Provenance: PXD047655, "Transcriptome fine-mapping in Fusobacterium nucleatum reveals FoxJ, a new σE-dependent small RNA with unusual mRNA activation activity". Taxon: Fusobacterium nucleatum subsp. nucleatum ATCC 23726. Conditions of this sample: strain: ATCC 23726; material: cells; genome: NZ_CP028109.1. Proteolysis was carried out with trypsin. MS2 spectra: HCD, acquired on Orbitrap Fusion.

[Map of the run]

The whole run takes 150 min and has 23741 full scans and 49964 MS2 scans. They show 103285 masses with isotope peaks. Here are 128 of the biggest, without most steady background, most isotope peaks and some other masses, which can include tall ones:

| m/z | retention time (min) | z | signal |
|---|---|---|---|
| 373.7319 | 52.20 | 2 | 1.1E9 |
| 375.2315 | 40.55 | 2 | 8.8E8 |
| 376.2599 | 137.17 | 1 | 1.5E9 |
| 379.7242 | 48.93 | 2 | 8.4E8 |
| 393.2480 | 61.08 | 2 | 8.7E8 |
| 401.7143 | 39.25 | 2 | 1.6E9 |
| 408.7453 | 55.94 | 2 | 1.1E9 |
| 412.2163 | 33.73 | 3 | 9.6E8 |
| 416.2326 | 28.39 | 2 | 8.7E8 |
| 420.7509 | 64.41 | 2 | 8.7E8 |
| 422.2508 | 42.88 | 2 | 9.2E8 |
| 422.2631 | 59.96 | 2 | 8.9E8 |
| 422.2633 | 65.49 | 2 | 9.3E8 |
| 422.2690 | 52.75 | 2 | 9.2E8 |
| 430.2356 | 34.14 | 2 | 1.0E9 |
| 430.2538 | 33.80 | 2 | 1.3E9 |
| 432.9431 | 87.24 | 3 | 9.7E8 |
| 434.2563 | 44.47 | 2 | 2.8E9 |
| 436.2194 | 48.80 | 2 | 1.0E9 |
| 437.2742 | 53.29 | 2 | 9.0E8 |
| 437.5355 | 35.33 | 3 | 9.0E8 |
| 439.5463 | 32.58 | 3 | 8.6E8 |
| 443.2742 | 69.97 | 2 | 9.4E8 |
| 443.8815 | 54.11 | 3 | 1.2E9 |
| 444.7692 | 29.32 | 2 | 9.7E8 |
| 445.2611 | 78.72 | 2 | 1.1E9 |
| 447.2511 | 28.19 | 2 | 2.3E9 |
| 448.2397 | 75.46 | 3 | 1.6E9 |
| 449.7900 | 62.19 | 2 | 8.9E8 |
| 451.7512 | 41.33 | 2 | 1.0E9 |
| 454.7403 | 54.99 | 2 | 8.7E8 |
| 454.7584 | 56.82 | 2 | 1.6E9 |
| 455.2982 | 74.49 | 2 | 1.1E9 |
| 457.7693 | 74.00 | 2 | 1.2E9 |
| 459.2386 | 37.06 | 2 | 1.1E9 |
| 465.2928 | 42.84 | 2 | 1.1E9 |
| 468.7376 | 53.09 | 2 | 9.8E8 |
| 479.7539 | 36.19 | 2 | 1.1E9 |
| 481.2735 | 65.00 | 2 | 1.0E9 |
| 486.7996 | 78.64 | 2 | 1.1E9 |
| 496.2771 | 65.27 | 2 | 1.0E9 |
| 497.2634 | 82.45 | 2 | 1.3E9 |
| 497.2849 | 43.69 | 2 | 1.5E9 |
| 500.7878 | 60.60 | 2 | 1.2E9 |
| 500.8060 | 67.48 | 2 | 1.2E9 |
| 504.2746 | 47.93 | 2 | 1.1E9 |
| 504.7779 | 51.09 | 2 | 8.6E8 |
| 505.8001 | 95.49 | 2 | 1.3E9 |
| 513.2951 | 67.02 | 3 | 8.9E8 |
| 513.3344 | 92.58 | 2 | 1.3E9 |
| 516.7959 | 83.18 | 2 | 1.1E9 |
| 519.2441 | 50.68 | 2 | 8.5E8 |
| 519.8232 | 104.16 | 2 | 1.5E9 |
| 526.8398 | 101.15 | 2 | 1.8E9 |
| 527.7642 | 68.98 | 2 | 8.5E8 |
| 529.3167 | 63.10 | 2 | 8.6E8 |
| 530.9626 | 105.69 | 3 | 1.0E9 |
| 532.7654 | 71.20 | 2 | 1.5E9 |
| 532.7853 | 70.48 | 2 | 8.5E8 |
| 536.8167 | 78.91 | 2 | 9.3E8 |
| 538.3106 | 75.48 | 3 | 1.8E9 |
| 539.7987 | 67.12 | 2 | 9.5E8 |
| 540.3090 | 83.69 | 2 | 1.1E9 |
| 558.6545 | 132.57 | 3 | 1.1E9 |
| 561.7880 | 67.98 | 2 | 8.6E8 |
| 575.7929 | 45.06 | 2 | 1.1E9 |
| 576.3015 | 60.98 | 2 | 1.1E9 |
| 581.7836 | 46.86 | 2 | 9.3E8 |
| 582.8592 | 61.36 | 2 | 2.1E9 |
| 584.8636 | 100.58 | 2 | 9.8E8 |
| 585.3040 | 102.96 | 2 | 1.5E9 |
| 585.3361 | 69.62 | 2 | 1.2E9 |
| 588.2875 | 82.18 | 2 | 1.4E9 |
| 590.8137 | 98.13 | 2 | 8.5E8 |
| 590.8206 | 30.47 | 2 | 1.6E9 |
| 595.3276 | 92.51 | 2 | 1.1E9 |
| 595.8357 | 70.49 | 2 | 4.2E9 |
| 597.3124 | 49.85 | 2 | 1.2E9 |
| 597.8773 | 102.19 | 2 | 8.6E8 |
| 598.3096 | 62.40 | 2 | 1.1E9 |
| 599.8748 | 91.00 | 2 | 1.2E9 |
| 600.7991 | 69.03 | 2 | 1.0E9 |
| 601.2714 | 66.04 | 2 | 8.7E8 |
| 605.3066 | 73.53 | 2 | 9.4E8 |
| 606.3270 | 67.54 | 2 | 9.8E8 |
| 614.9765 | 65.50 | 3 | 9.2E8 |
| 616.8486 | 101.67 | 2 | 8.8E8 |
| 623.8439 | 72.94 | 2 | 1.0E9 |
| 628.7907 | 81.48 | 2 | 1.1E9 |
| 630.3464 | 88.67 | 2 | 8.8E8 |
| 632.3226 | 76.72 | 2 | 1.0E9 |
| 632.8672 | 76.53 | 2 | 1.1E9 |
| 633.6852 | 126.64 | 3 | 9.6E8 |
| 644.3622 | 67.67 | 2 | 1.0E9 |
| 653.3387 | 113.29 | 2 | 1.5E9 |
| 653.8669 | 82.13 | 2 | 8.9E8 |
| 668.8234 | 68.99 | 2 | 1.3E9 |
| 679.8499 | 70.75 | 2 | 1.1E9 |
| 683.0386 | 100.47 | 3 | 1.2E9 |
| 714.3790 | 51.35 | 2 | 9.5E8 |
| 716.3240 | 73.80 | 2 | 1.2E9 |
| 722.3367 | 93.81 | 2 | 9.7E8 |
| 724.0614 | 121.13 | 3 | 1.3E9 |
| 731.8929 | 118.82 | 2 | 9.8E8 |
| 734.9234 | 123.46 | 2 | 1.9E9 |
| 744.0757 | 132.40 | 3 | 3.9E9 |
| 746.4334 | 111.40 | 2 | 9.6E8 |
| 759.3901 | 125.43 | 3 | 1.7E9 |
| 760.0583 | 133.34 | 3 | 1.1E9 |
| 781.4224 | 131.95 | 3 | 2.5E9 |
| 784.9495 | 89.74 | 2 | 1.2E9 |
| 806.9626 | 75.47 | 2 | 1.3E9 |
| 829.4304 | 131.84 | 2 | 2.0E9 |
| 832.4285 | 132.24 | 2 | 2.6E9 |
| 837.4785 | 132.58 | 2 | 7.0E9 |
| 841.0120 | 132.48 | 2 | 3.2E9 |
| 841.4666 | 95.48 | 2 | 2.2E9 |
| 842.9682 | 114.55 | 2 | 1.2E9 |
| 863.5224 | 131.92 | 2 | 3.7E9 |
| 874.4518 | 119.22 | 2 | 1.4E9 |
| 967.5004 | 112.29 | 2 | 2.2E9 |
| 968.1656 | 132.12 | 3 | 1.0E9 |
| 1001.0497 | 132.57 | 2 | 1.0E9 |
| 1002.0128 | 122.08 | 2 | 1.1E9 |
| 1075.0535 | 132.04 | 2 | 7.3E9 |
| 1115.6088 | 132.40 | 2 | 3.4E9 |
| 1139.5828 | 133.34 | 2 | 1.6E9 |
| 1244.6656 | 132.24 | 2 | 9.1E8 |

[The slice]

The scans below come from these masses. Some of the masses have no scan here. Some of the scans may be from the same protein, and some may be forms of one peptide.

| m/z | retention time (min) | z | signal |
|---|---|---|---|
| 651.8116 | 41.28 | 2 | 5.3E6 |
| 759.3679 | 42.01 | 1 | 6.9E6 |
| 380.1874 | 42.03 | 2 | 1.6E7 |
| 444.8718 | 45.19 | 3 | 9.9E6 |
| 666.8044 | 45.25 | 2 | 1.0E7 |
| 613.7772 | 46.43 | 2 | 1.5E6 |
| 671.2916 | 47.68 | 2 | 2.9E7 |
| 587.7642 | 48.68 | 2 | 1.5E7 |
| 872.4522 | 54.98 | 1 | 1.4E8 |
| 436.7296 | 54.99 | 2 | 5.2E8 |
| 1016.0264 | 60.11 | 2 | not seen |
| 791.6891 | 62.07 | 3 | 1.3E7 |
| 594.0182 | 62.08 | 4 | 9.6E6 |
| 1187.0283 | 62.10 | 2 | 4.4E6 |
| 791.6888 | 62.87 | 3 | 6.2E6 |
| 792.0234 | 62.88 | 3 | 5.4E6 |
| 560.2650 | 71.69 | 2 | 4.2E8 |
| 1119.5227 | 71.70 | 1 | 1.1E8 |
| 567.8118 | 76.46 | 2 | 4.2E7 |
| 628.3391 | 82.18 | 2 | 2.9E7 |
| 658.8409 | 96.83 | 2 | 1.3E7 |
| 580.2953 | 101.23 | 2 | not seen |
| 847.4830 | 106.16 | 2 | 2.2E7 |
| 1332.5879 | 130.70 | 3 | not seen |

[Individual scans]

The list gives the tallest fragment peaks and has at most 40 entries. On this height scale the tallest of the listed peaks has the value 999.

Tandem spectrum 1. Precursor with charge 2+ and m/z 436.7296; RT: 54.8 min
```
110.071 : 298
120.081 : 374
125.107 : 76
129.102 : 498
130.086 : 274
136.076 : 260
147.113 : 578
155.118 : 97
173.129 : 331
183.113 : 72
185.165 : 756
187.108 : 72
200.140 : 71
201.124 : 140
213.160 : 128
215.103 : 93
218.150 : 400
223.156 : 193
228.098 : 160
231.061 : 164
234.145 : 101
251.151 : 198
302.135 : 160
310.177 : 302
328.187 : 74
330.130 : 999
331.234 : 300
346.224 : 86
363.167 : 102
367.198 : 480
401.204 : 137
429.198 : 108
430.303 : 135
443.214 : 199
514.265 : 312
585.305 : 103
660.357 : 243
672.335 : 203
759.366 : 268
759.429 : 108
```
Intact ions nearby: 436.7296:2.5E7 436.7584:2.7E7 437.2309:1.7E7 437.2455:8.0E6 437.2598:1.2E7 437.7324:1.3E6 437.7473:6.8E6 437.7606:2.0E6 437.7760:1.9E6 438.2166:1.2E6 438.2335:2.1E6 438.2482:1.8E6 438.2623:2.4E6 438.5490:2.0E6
Suggested sequence: LSSAFGYK
Estimated confidence: firm, 99%
Not ruled out: -
Interpreted peaks:
ion	m/z
F immonium	120.08
y1-H2O	129.10
y1-NH3	130.09
Y immonium	136.08
y1	147.11
a2	173.13
b2-H2O	183.11
b2	201.12
y2	310.18
internal SAFG	363.17
y3	367.20
y4	514.27
y5	585.31
y6	672.34
y7	759.37
Probably mixed in: IVDDVLAK, 2+, precursor 436.76. Ions: b2 213.16, y2 218.15, b3 328.19, y3 331.23, y4 430.30, b4 443.21, y6 660.36, y7 759.43

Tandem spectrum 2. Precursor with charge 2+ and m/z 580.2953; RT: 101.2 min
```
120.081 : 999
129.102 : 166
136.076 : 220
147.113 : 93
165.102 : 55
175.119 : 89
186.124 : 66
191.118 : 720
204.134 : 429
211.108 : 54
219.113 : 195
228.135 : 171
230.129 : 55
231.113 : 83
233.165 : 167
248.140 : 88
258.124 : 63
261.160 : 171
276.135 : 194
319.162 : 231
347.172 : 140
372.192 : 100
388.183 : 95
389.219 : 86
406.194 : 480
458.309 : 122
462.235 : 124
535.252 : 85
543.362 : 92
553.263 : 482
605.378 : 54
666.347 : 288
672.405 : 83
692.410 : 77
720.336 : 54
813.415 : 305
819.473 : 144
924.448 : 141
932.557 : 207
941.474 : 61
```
Suggested sequence: AFQFLFSDGK
Estimated confidence: firm, 99%
Not ruled out: -
Interpreted peaks:
ion	m/z
F immonium	120.08
y1-H2O	129.10
y1	147.11
y2-H2O	186.12
a2	191.12
y2	204.13
b2	219.11
internal FL-CO	233.17
internal FQ-CO	248.14
internal FL	261.16
internal FQ	276.14
y3	319.16
b3	347.17
y4-H2O	388.18
internal QFL	389.22
y4	406.19
y8-H2O^2	462.24
y5-H2O	535.25
y5	553.26
y6	666.35
y7	813.42
y8-NH3	924.45
y8	941.47

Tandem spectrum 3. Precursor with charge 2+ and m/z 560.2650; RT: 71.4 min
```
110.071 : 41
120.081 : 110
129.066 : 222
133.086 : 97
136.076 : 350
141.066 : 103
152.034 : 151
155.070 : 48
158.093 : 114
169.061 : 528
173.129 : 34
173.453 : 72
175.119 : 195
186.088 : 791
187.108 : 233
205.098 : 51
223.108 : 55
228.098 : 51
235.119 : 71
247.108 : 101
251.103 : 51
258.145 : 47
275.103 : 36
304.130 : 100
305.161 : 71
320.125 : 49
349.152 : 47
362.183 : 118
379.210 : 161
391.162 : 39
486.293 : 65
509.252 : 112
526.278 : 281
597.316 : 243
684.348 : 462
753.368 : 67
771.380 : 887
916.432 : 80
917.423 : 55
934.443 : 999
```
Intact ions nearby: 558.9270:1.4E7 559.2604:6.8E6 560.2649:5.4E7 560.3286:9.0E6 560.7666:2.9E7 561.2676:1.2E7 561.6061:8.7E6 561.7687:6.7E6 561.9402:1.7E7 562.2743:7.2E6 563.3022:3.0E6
Suggested sequence: GQYSSAFGFR
Estimated confidence: firm, 99%
Not ruled out: -
Interpreted peaks:
ion	m/z
F immonium	120.08
Y immonium	136.08
a2	158.09
b2-NH3	169.06
y1	175.12
b2	186.09
internal FG	205.10
internal YS-CO	223.11
internal YS	251.10
y2-NH3	305.16
b3	349.15
y3-NH3	362.18
y3	379.21
y4-NH3	509.25
y4	526.28
y5	597.32
y6	684.35
y7-H2O	753.37
y7	771.38
y8-H2O	916.43
y8-NH3	917.42
y8	934.44

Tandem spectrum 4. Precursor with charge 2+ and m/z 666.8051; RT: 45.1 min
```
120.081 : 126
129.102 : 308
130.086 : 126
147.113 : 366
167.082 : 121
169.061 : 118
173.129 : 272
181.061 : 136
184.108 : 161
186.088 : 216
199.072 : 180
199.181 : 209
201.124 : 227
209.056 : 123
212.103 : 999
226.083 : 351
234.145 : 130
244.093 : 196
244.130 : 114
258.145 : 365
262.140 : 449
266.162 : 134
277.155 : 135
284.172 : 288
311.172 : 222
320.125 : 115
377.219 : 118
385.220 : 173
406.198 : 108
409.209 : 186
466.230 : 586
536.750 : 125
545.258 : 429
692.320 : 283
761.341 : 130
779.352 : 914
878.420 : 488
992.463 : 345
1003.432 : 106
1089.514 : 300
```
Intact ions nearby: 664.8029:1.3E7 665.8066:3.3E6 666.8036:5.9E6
Suggested sequence: ENPNVSFC(cam)THK
Estimated confidence: firm, 99%
Not ruled out: -
Interpreted peaks:
ion	m/z
F immonium	120.08
y1-H2O	129.10
y1-NH3	130.09
y1	147.11
internal NP-CO	184.11
internal NP	212.10
b2-H2O	226.08
b2	244.09
y2-H2O	266.16
y2	284.17
internal PNV	311.17
y3	385.22
y9-NH3^2	536.75
y5	692.32
y6-H2O	761.34
y6	779.35
y7	878.42
y8	992.46
y9	1089.51

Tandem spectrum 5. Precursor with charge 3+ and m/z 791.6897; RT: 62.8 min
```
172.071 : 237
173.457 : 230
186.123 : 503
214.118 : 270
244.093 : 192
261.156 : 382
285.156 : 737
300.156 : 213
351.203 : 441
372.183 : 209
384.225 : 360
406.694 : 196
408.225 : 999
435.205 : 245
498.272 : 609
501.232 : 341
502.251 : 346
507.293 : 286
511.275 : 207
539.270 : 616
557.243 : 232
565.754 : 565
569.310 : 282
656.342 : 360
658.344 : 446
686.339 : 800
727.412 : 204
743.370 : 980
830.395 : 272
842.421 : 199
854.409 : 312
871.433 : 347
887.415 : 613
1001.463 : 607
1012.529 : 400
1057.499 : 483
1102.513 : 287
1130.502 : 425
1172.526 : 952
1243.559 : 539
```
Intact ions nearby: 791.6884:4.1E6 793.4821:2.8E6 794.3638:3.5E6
Suggested sequence: RHSSAFGSGNEAN(deam)GEQSSAFGFK
Estimated confidence: firm, 99%
Not ruled out: -
Interpreted peaks:
ion	m/z
internal GN	172.07
internal NE	244.09
y5^2	285.16
y3	351.20
b7^2	372.18
b8-H2O^2	406.69
b9-H2O^2	435.21
y4	498.27
b10^2	501.23
a5	511.28
b5	539.27
b11-NH3^2	557.24
b11^2	565.75
y5	569.31
y6	656.34
a6	658.34
b6	686.34
b8	830.40
y8-NH3	854.41
y8	871.43
b9	887.42
b10	1001.46
y10	1057.50
a11	1102.51
b11	1130.50
y11	1172.53
y12	1243.56

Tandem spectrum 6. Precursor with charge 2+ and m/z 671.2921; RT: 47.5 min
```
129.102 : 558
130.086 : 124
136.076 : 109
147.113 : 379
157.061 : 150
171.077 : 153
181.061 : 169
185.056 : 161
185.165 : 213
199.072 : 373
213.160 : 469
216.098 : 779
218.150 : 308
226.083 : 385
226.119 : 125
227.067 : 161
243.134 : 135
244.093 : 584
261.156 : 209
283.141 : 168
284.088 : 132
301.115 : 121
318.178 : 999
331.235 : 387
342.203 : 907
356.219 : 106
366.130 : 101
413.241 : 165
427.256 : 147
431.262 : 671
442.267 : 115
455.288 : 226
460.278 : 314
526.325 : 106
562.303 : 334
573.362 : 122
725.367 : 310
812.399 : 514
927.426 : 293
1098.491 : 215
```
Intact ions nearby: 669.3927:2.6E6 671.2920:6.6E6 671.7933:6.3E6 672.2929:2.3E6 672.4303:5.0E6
Suggested sequence: NEGNN(deam)SYMIGNK
Estimated confidence: firm, 98%
Not ruled out: -
Interpreted peaks:
ion	m/z
y1-H2O	129.10
y1-NH3	130.09
Y immonium	136.08
y1	147.11
a2	216.10
b2-H2O	226.08
b2-NH3	227.07
b2	244.09
y2	261.16
b3-NH3	284.09
b3	301.12
y3	318.18
internal N(deam)SY	366.13
y4	431.26
y5	562.30
y6	725.37
y7	812.40
y8	927.43
y10	1098.49

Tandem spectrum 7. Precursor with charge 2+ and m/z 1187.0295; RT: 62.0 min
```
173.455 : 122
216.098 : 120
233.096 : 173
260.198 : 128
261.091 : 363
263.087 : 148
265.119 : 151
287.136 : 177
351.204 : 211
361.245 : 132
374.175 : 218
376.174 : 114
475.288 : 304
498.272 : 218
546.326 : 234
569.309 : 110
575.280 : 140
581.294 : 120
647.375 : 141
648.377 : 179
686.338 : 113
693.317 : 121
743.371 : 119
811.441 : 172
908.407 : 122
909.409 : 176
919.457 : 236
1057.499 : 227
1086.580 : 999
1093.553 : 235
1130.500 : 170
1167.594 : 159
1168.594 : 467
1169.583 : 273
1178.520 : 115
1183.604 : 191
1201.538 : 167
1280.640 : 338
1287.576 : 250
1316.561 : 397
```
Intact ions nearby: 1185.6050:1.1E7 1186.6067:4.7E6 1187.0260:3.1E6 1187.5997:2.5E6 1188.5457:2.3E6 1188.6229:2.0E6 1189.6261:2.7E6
The same neutral mass as scan 5, at another charge. The peaks in common include scan 5's b6, b11, y3, y4, y5 and y10.
Suggested sequence: RHSSAFGSGNEAN(deam)GEQSSAFGFK
Estimated confidence: good, 90%
Not ruled out: -
Interpreted peaks:
ion	m/z
y3	351.20
y4	498.27
y5	569.31
b6	686.34
y10	1057.50
b11	1130.50
prec-NH3^2	1178.52
b12	1201.54
b13	1316.56

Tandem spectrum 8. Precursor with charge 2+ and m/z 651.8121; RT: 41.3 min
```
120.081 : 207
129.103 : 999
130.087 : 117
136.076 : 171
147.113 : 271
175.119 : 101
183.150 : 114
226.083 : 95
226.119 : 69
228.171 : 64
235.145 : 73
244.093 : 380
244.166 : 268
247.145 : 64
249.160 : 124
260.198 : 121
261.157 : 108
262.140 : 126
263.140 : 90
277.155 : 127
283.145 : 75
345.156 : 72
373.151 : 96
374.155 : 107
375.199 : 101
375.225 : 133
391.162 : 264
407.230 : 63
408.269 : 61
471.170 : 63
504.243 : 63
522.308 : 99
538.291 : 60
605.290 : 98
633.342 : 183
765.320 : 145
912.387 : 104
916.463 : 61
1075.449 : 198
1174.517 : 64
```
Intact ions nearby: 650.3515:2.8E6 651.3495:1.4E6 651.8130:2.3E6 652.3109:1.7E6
Suggested sequence: KVYFC(cam)TENNK
Estimated confidence: firm, 99%
Not ruled out: -
Interpreted peaks:
ion	m/z
F immonium	120.08
y1-H2O	129.10
y1-NH3	130.09
Y immonium	136.08
y1	147.11
b2	228.17
y2	261.16
y6-H2O^2	374.16
y3	375.20
internal YFC(cam)	471.17
y4	504.24
y5	605.29
y6	765.32
y7	912.39
y8	1075.45
y9	1174.52

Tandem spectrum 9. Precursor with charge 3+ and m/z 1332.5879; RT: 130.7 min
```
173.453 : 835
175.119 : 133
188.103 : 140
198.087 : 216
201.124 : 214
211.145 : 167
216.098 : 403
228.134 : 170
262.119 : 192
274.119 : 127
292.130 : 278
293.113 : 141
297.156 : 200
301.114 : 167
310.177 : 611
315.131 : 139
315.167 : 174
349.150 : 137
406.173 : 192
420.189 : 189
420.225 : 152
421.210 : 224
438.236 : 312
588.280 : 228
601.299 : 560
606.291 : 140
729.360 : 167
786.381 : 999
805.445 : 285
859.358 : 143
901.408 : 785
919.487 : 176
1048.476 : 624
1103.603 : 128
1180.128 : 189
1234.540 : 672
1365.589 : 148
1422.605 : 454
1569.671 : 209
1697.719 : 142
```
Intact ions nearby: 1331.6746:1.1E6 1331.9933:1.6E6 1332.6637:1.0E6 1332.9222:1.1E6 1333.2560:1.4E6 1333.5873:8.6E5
Suggested sequence: NTVSGFNSSAFGSQYEVTGNFSGAFGM(ox)GEFN(deam)GQYQYK via the M+1 peak
Estimated confidence: good, 90%
Not ruled out: -
Interpreted peaks:
ion	m/z
a2	188.10
b2-H2O	198.09
internal TV	201.12
b2	216.10
internal FN	262.12
internal QY	292.13
internal YE	293.11
b3-H2O	297.16
internal N(deam)GQ	301.11
y2	310.18
b3	315.17
internal FNS	349.15
internal SGFN	406.17
internal QYQ	420.19
y3-H2O	420.23
y3-NH3	421.21
y3	438.24
b6-H2O	588.28
y4	601.30
b6	606.29
y5	729.36
y6	786.38
y7	901.41
y8	1048.48
y10	1234.54

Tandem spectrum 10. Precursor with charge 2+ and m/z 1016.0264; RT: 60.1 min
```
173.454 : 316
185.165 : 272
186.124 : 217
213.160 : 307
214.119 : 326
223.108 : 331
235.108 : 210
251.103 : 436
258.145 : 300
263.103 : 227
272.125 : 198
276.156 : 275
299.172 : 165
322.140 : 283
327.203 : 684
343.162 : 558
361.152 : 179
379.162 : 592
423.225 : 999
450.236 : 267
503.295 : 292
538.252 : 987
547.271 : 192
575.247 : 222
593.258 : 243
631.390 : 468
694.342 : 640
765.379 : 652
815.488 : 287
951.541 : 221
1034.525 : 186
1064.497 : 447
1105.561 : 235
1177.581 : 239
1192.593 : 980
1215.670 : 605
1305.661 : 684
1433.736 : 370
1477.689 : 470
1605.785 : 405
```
Suggested sequence: not identified

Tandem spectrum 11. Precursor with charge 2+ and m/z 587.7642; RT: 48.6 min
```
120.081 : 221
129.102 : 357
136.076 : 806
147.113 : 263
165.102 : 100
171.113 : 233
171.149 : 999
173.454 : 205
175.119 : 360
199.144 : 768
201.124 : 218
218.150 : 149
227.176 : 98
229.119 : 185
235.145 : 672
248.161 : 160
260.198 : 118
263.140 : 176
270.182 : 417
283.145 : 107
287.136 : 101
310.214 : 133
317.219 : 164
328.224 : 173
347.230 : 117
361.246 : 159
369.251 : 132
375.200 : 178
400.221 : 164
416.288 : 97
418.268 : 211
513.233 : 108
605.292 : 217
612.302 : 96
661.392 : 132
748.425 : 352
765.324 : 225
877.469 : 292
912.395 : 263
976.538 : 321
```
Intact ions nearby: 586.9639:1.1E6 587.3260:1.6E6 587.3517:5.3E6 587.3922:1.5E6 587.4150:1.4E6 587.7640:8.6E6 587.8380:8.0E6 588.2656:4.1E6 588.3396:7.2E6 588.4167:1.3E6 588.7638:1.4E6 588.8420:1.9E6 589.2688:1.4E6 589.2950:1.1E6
Relative to scan 8, the neutral mass is about 128.10 Da lighter. Recurring here: that scan's y1, y3, y5, y6 and y7.
Suggested sequence: VYFC(cam)TENNK
Estimated confidence: firm, 99%
Not ruled out: -
Interpreted peaks:
ion	m/z
F immonium	120.08
y1-H2O	129.10
Y immonium	136.08
y1	147.11
a2	235.15
b2	263.14
y3	375.20
y5	605.29
y6	765.32
y7	912.40
Probably mixed in: VVVESGSVAVTK, 2+, precursor 587.84. Ions: b2 199.14, y2 248.16, y3 347.23, y4 418.27, y7 661.39, y8 748.43, y9 877.47, y10 976.54

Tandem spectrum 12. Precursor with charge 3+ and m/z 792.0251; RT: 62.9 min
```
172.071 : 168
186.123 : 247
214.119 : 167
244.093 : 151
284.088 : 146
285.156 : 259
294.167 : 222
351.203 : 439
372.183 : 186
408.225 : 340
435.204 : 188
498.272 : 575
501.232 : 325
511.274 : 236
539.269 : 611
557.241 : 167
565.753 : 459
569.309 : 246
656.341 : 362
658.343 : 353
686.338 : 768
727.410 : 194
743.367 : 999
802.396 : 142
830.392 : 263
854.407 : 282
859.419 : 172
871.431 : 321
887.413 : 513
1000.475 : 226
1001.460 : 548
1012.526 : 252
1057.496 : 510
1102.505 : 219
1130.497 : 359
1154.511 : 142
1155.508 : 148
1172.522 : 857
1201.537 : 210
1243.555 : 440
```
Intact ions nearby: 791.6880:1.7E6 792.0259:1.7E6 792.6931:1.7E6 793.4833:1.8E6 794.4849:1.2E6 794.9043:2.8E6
Suggested sequence: RHSSAFGSGNEAN(deam)GEQSSAFGFK via the M+1 peak
Estimated confidence: good, 90%
Not ruled out: -
Interpreted peaks:
ion	m/z
internal GN	172.07
internal NE	244.09
y5^2	285.16
b2	294.17
y3	351.20
b7^2	372.18
b9-H2O^2	435.20
y4	498.27
b10^2	501.23
a5	511.27
b5	539.27
b11-NH3^2	557.24
b11^2	565.75
y5	569.31
y6	656.34
a6	658.34
b6	686.34
a8	802.40
b8	830.39
y8-NH3	854.41
a9	859.42
y8	871.43
b9	887.41
y9	1000.48
b10	1001.46
y10	1057.50
a11	1102.51
b11	1130.50
y11-H2O	1154.51
y11-H2O iso1	1155.51
y11	1172.52
b12	1201.54
y12	1243.56

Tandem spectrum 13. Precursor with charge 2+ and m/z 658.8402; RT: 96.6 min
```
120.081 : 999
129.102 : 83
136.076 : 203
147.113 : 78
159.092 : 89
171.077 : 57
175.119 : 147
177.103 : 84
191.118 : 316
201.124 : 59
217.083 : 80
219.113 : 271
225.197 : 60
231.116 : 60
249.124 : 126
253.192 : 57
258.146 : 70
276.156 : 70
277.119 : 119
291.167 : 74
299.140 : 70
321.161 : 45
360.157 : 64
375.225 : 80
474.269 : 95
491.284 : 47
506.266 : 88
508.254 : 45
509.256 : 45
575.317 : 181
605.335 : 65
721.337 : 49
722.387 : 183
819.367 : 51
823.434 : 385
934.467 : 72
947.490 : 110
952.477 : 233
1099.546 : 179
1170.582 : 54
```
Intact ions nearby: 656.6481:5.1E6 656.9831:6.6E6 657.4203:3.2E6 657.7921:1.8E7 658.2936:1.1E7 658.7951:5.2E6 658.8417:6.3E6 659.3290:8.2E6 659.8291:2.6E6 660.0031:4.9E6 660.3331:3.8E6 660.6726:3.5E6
Suggested sequence: TDFSYVLSISGK
Estimated confidence: good, 90%
Not ruled out: -
Interpreted peaks:
ion	m/z
F immonium	120.08
y1-H2O	129.10
Y immonium	136.08
y1	147.11
b2	217.08
internal ISG	258.15
y3	291.17
y5	491.28
b11	1170.58

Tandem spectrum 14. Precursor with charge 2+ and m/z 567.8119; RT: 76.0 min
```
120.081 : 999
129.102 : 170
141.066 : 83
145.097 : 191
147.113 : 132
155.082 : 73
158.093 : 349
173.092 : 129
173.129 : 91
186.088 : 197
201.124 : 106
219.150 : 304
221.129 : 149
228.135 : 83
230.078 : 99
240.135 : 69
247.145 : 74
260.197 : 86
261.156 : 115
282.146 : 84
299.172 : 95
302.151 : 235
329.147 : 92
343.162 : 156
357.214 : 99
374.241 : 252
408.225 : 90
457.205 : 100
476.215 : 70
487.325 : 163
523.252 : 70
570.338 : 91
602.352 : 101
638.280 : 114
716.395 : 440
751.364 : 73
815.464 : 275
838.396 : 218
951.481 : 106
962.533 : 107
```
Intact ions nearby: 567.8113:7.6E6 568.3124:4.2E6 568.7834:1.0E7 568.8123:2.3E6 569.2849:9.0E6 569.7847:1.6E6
Suggested sequence: ATFVNDINLK
Estimated confidence: firm, 99%
Not ruled out: -
Interpreted peaks:
ion	m/z
F immonium	120.08
y1-H2O	129.10
a2	145.10
y1	147.11
b2-H2O	155.08
b2	173.09
internal FV-CO	219.15
internal IN	228.14
internal ND	230.08
internal FV	247.15
y2	260.20
b3-H2O	302.15
internal VND	329.15
internal NDI	343.16
y3-NH3	357.21
y3	374.24
internal NDIN	457.21
internal FVND	476.22
y4	487.33
y5	602.35
y6	716.40
y7	815.46
y8	962.53
Probably mixed in: NALSLDDFNK, 2+, precursor 568.78. Ions: b2 186.09, y2 261.16, b3 299.17, y3 408.23, y4 523.25, y5 638.28, y6 751.36, y7 838.40, y8 951.48

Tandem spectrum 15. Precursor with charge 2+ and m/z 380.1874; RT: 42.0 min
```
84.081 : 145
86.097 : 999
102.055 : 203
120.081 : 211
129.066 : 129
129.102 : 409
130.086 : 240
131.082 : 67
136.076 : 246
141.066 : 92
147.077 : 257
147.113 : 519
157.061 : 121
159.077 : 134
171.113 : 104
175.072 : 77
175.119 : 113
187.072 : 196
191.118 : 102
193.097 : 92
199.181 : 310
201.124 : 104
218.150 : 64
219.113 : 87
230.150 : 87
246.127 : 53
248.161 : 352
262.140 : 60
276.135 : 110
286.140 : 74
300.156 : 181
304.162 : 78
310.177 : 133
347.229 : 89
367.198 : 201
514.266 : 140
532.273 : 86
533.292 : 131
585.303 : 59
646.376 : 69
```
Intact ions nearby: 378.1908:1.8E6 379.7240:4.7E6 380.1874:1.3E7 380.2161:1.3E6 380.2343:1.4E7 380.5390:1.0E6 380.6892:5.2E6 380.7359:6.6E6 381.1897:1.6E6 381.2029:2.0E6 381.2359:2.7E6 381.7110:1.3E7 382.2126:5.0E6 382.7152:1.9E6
Compared with scan 1, the neutral mass is about 113.08 Da lighter. Shared peaks include that scan's y1, y2, y3, y4 and y5.
Suggested sequence: SSAFGYK
Estimated confidence: firm, 99%
Not ruled out: -
Interpreted peaks:
ion	m/z
K-NH3 immonium	84.08
F immonium	120.08
y1-H2O	129.10
y1-NH3	130.09
Y immonium	136.08
a2	147.08
y1	147.11
b2-H2O	157.06
b2	175.07
internal AFG	276.14
y2	310.18
y3	367.20
y4	514.27
y5	585.30

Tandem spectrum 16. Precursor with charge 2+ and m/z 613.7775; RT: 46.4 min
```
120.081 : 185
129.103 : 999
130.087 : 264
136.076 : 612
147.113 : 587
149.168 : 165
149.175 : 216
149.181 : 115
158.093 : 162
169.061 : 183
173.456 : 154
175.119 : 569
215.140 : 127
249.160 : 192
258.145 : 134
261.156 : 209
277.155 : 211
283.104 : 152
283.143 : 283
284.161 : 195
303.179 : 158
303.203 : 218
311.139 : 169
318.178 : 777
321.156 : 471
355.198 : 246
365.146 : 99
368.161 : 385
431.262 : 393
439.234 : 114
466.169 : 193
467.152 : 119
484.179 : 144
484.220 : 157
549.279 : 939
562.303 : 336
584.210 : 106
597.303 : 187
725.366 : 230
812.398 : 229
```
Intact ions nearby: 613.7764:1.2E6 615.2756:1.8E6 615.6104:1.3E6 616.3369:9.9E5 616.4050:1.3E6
Compared with scan 6, the neutral mass is about 115.03 Da lighter. The peaks in common include scan 6's y1, y2, y3, y4, y5, y6 and y7.
Suggested sequence: EGNNSYMIGNK
Estimated confidence: firm, 99%
Not ruled out: -
Interpreted peaks:
ion	m/z
y1-H2O	129.10
y1-NH3	130.09
Y immonium	136.08
y1	147.11
b2-H2O	169.06
y2	261.16
b3-H2O	283.10
y3	318.18
internal NSY	365.15
y4	431.26
b5-H2O	484.18
y5	562.30
y6	725.37
y7	812.40

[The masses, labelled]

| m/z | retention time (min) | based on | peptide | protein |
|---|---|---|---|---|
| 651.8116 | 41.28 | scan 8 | KVYFC(cam)TENNK | pdxH3 |
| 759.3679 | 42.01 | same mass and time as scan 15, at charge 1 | SSAFGYK | Hep/Hag repeat protein (D5RAW6) |
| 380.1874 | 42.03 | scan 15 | SSAFGYK | Hep/Hag repeat protein (D5RAW6) |
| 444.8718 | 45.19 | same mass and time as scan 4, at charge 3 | ENPNVSFC(cam)THK | pdxH3 |
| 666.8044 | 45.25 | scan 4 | ENPNVSFC(cam)THK | pdxH3 |
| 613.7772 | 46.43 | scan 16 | EGNNSYMIGNK | Hep/Hag repeat protein (D5RAW6) |
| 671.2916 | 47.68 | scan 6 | NEGNN(deam)SYMIGNK | Hep/Hag repeat protein (D5RAW6) |
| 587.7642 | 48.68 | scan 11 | VYFC(cam)TENNK | pdxH3 |
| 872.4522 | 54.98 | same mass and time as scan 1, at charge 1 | LSSAFGYK | Hep/Hag repeat protein (D5RAW6) |
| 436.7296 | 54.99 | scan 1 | LSSAFGYK | Hep/Hag repeat protein (D5RAW6) |
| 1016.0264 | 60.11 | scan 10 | no label | - |
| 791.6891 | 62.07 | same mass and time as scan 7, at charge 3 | RHSSAFGSGNEAN(deam)GEQSSAFGFK | Hep/Hag repeat protein (D5RAW6) |
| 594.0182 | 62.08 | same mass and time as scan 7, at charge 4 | RHSSAFGSGNEAN(deam)GEQSSAFGFK | Hep/Hag repeat protein (D5RAW6) |
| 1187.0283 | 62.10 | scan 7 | RHSSAFGSGNEAN(deam)GEQSSAFGFK | Hep/Hag repeat protein (D5RAW6) |
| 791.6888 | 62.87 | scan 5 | RHSSAFGSGNEAN(deam)GEQSSAFGFK | Hep/Hag repeat protein (D5RAW6) |
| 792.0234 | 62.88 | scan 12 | RHSSAFGSGNEAN(deam)GEQSSAFGFK via the M+1 peak | Hep/Hag repeat protein (D5RAW6) |
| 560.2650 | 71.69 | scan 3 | GQYSSAFGFR | Hep/Hag repeat protein (D5RAW6) |
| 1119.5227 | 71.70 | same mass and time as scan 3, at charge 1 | GQYSSAFGFR | Hep/Hag repeat protein (D5RAW6) |
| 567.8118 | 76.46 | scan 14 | ATFVNDINLK | pdxH3 |
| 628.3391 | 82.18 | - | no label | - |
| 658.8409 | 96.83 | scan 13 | TDFSYVLSISGK | pdxH3 |
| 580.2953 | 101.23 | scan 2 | AFQFLFSDGK | pdxH3 |
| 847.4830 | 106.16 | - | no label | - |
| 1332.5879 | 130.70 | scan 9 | NTVSGFNSSAFGSQYEVTGNFSGAFGM(ox)GEFN(deam)GQYQYK via the M+1 peak | Hep/Hag repeat protein (D5RAW6) |

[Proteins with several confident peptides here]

- Scans 1, 3, 5, 6, 7, 9, 12, 15 and 16: 7 peptides of Hep/Hag repeat protein (HMPREF0397_0351, D5RAW6). These scans cover residues 63-70, 89-98 and 104-175 of its 492 residues.
- Scans 2, 4, 8, 11, 13 and 14: 6 peptides of Pyridoxamine 5'-phosphate oxidase family protein (pdxH3, D5RBV9). These scans cover residues 28-47 and 55-87 of its 133 residues.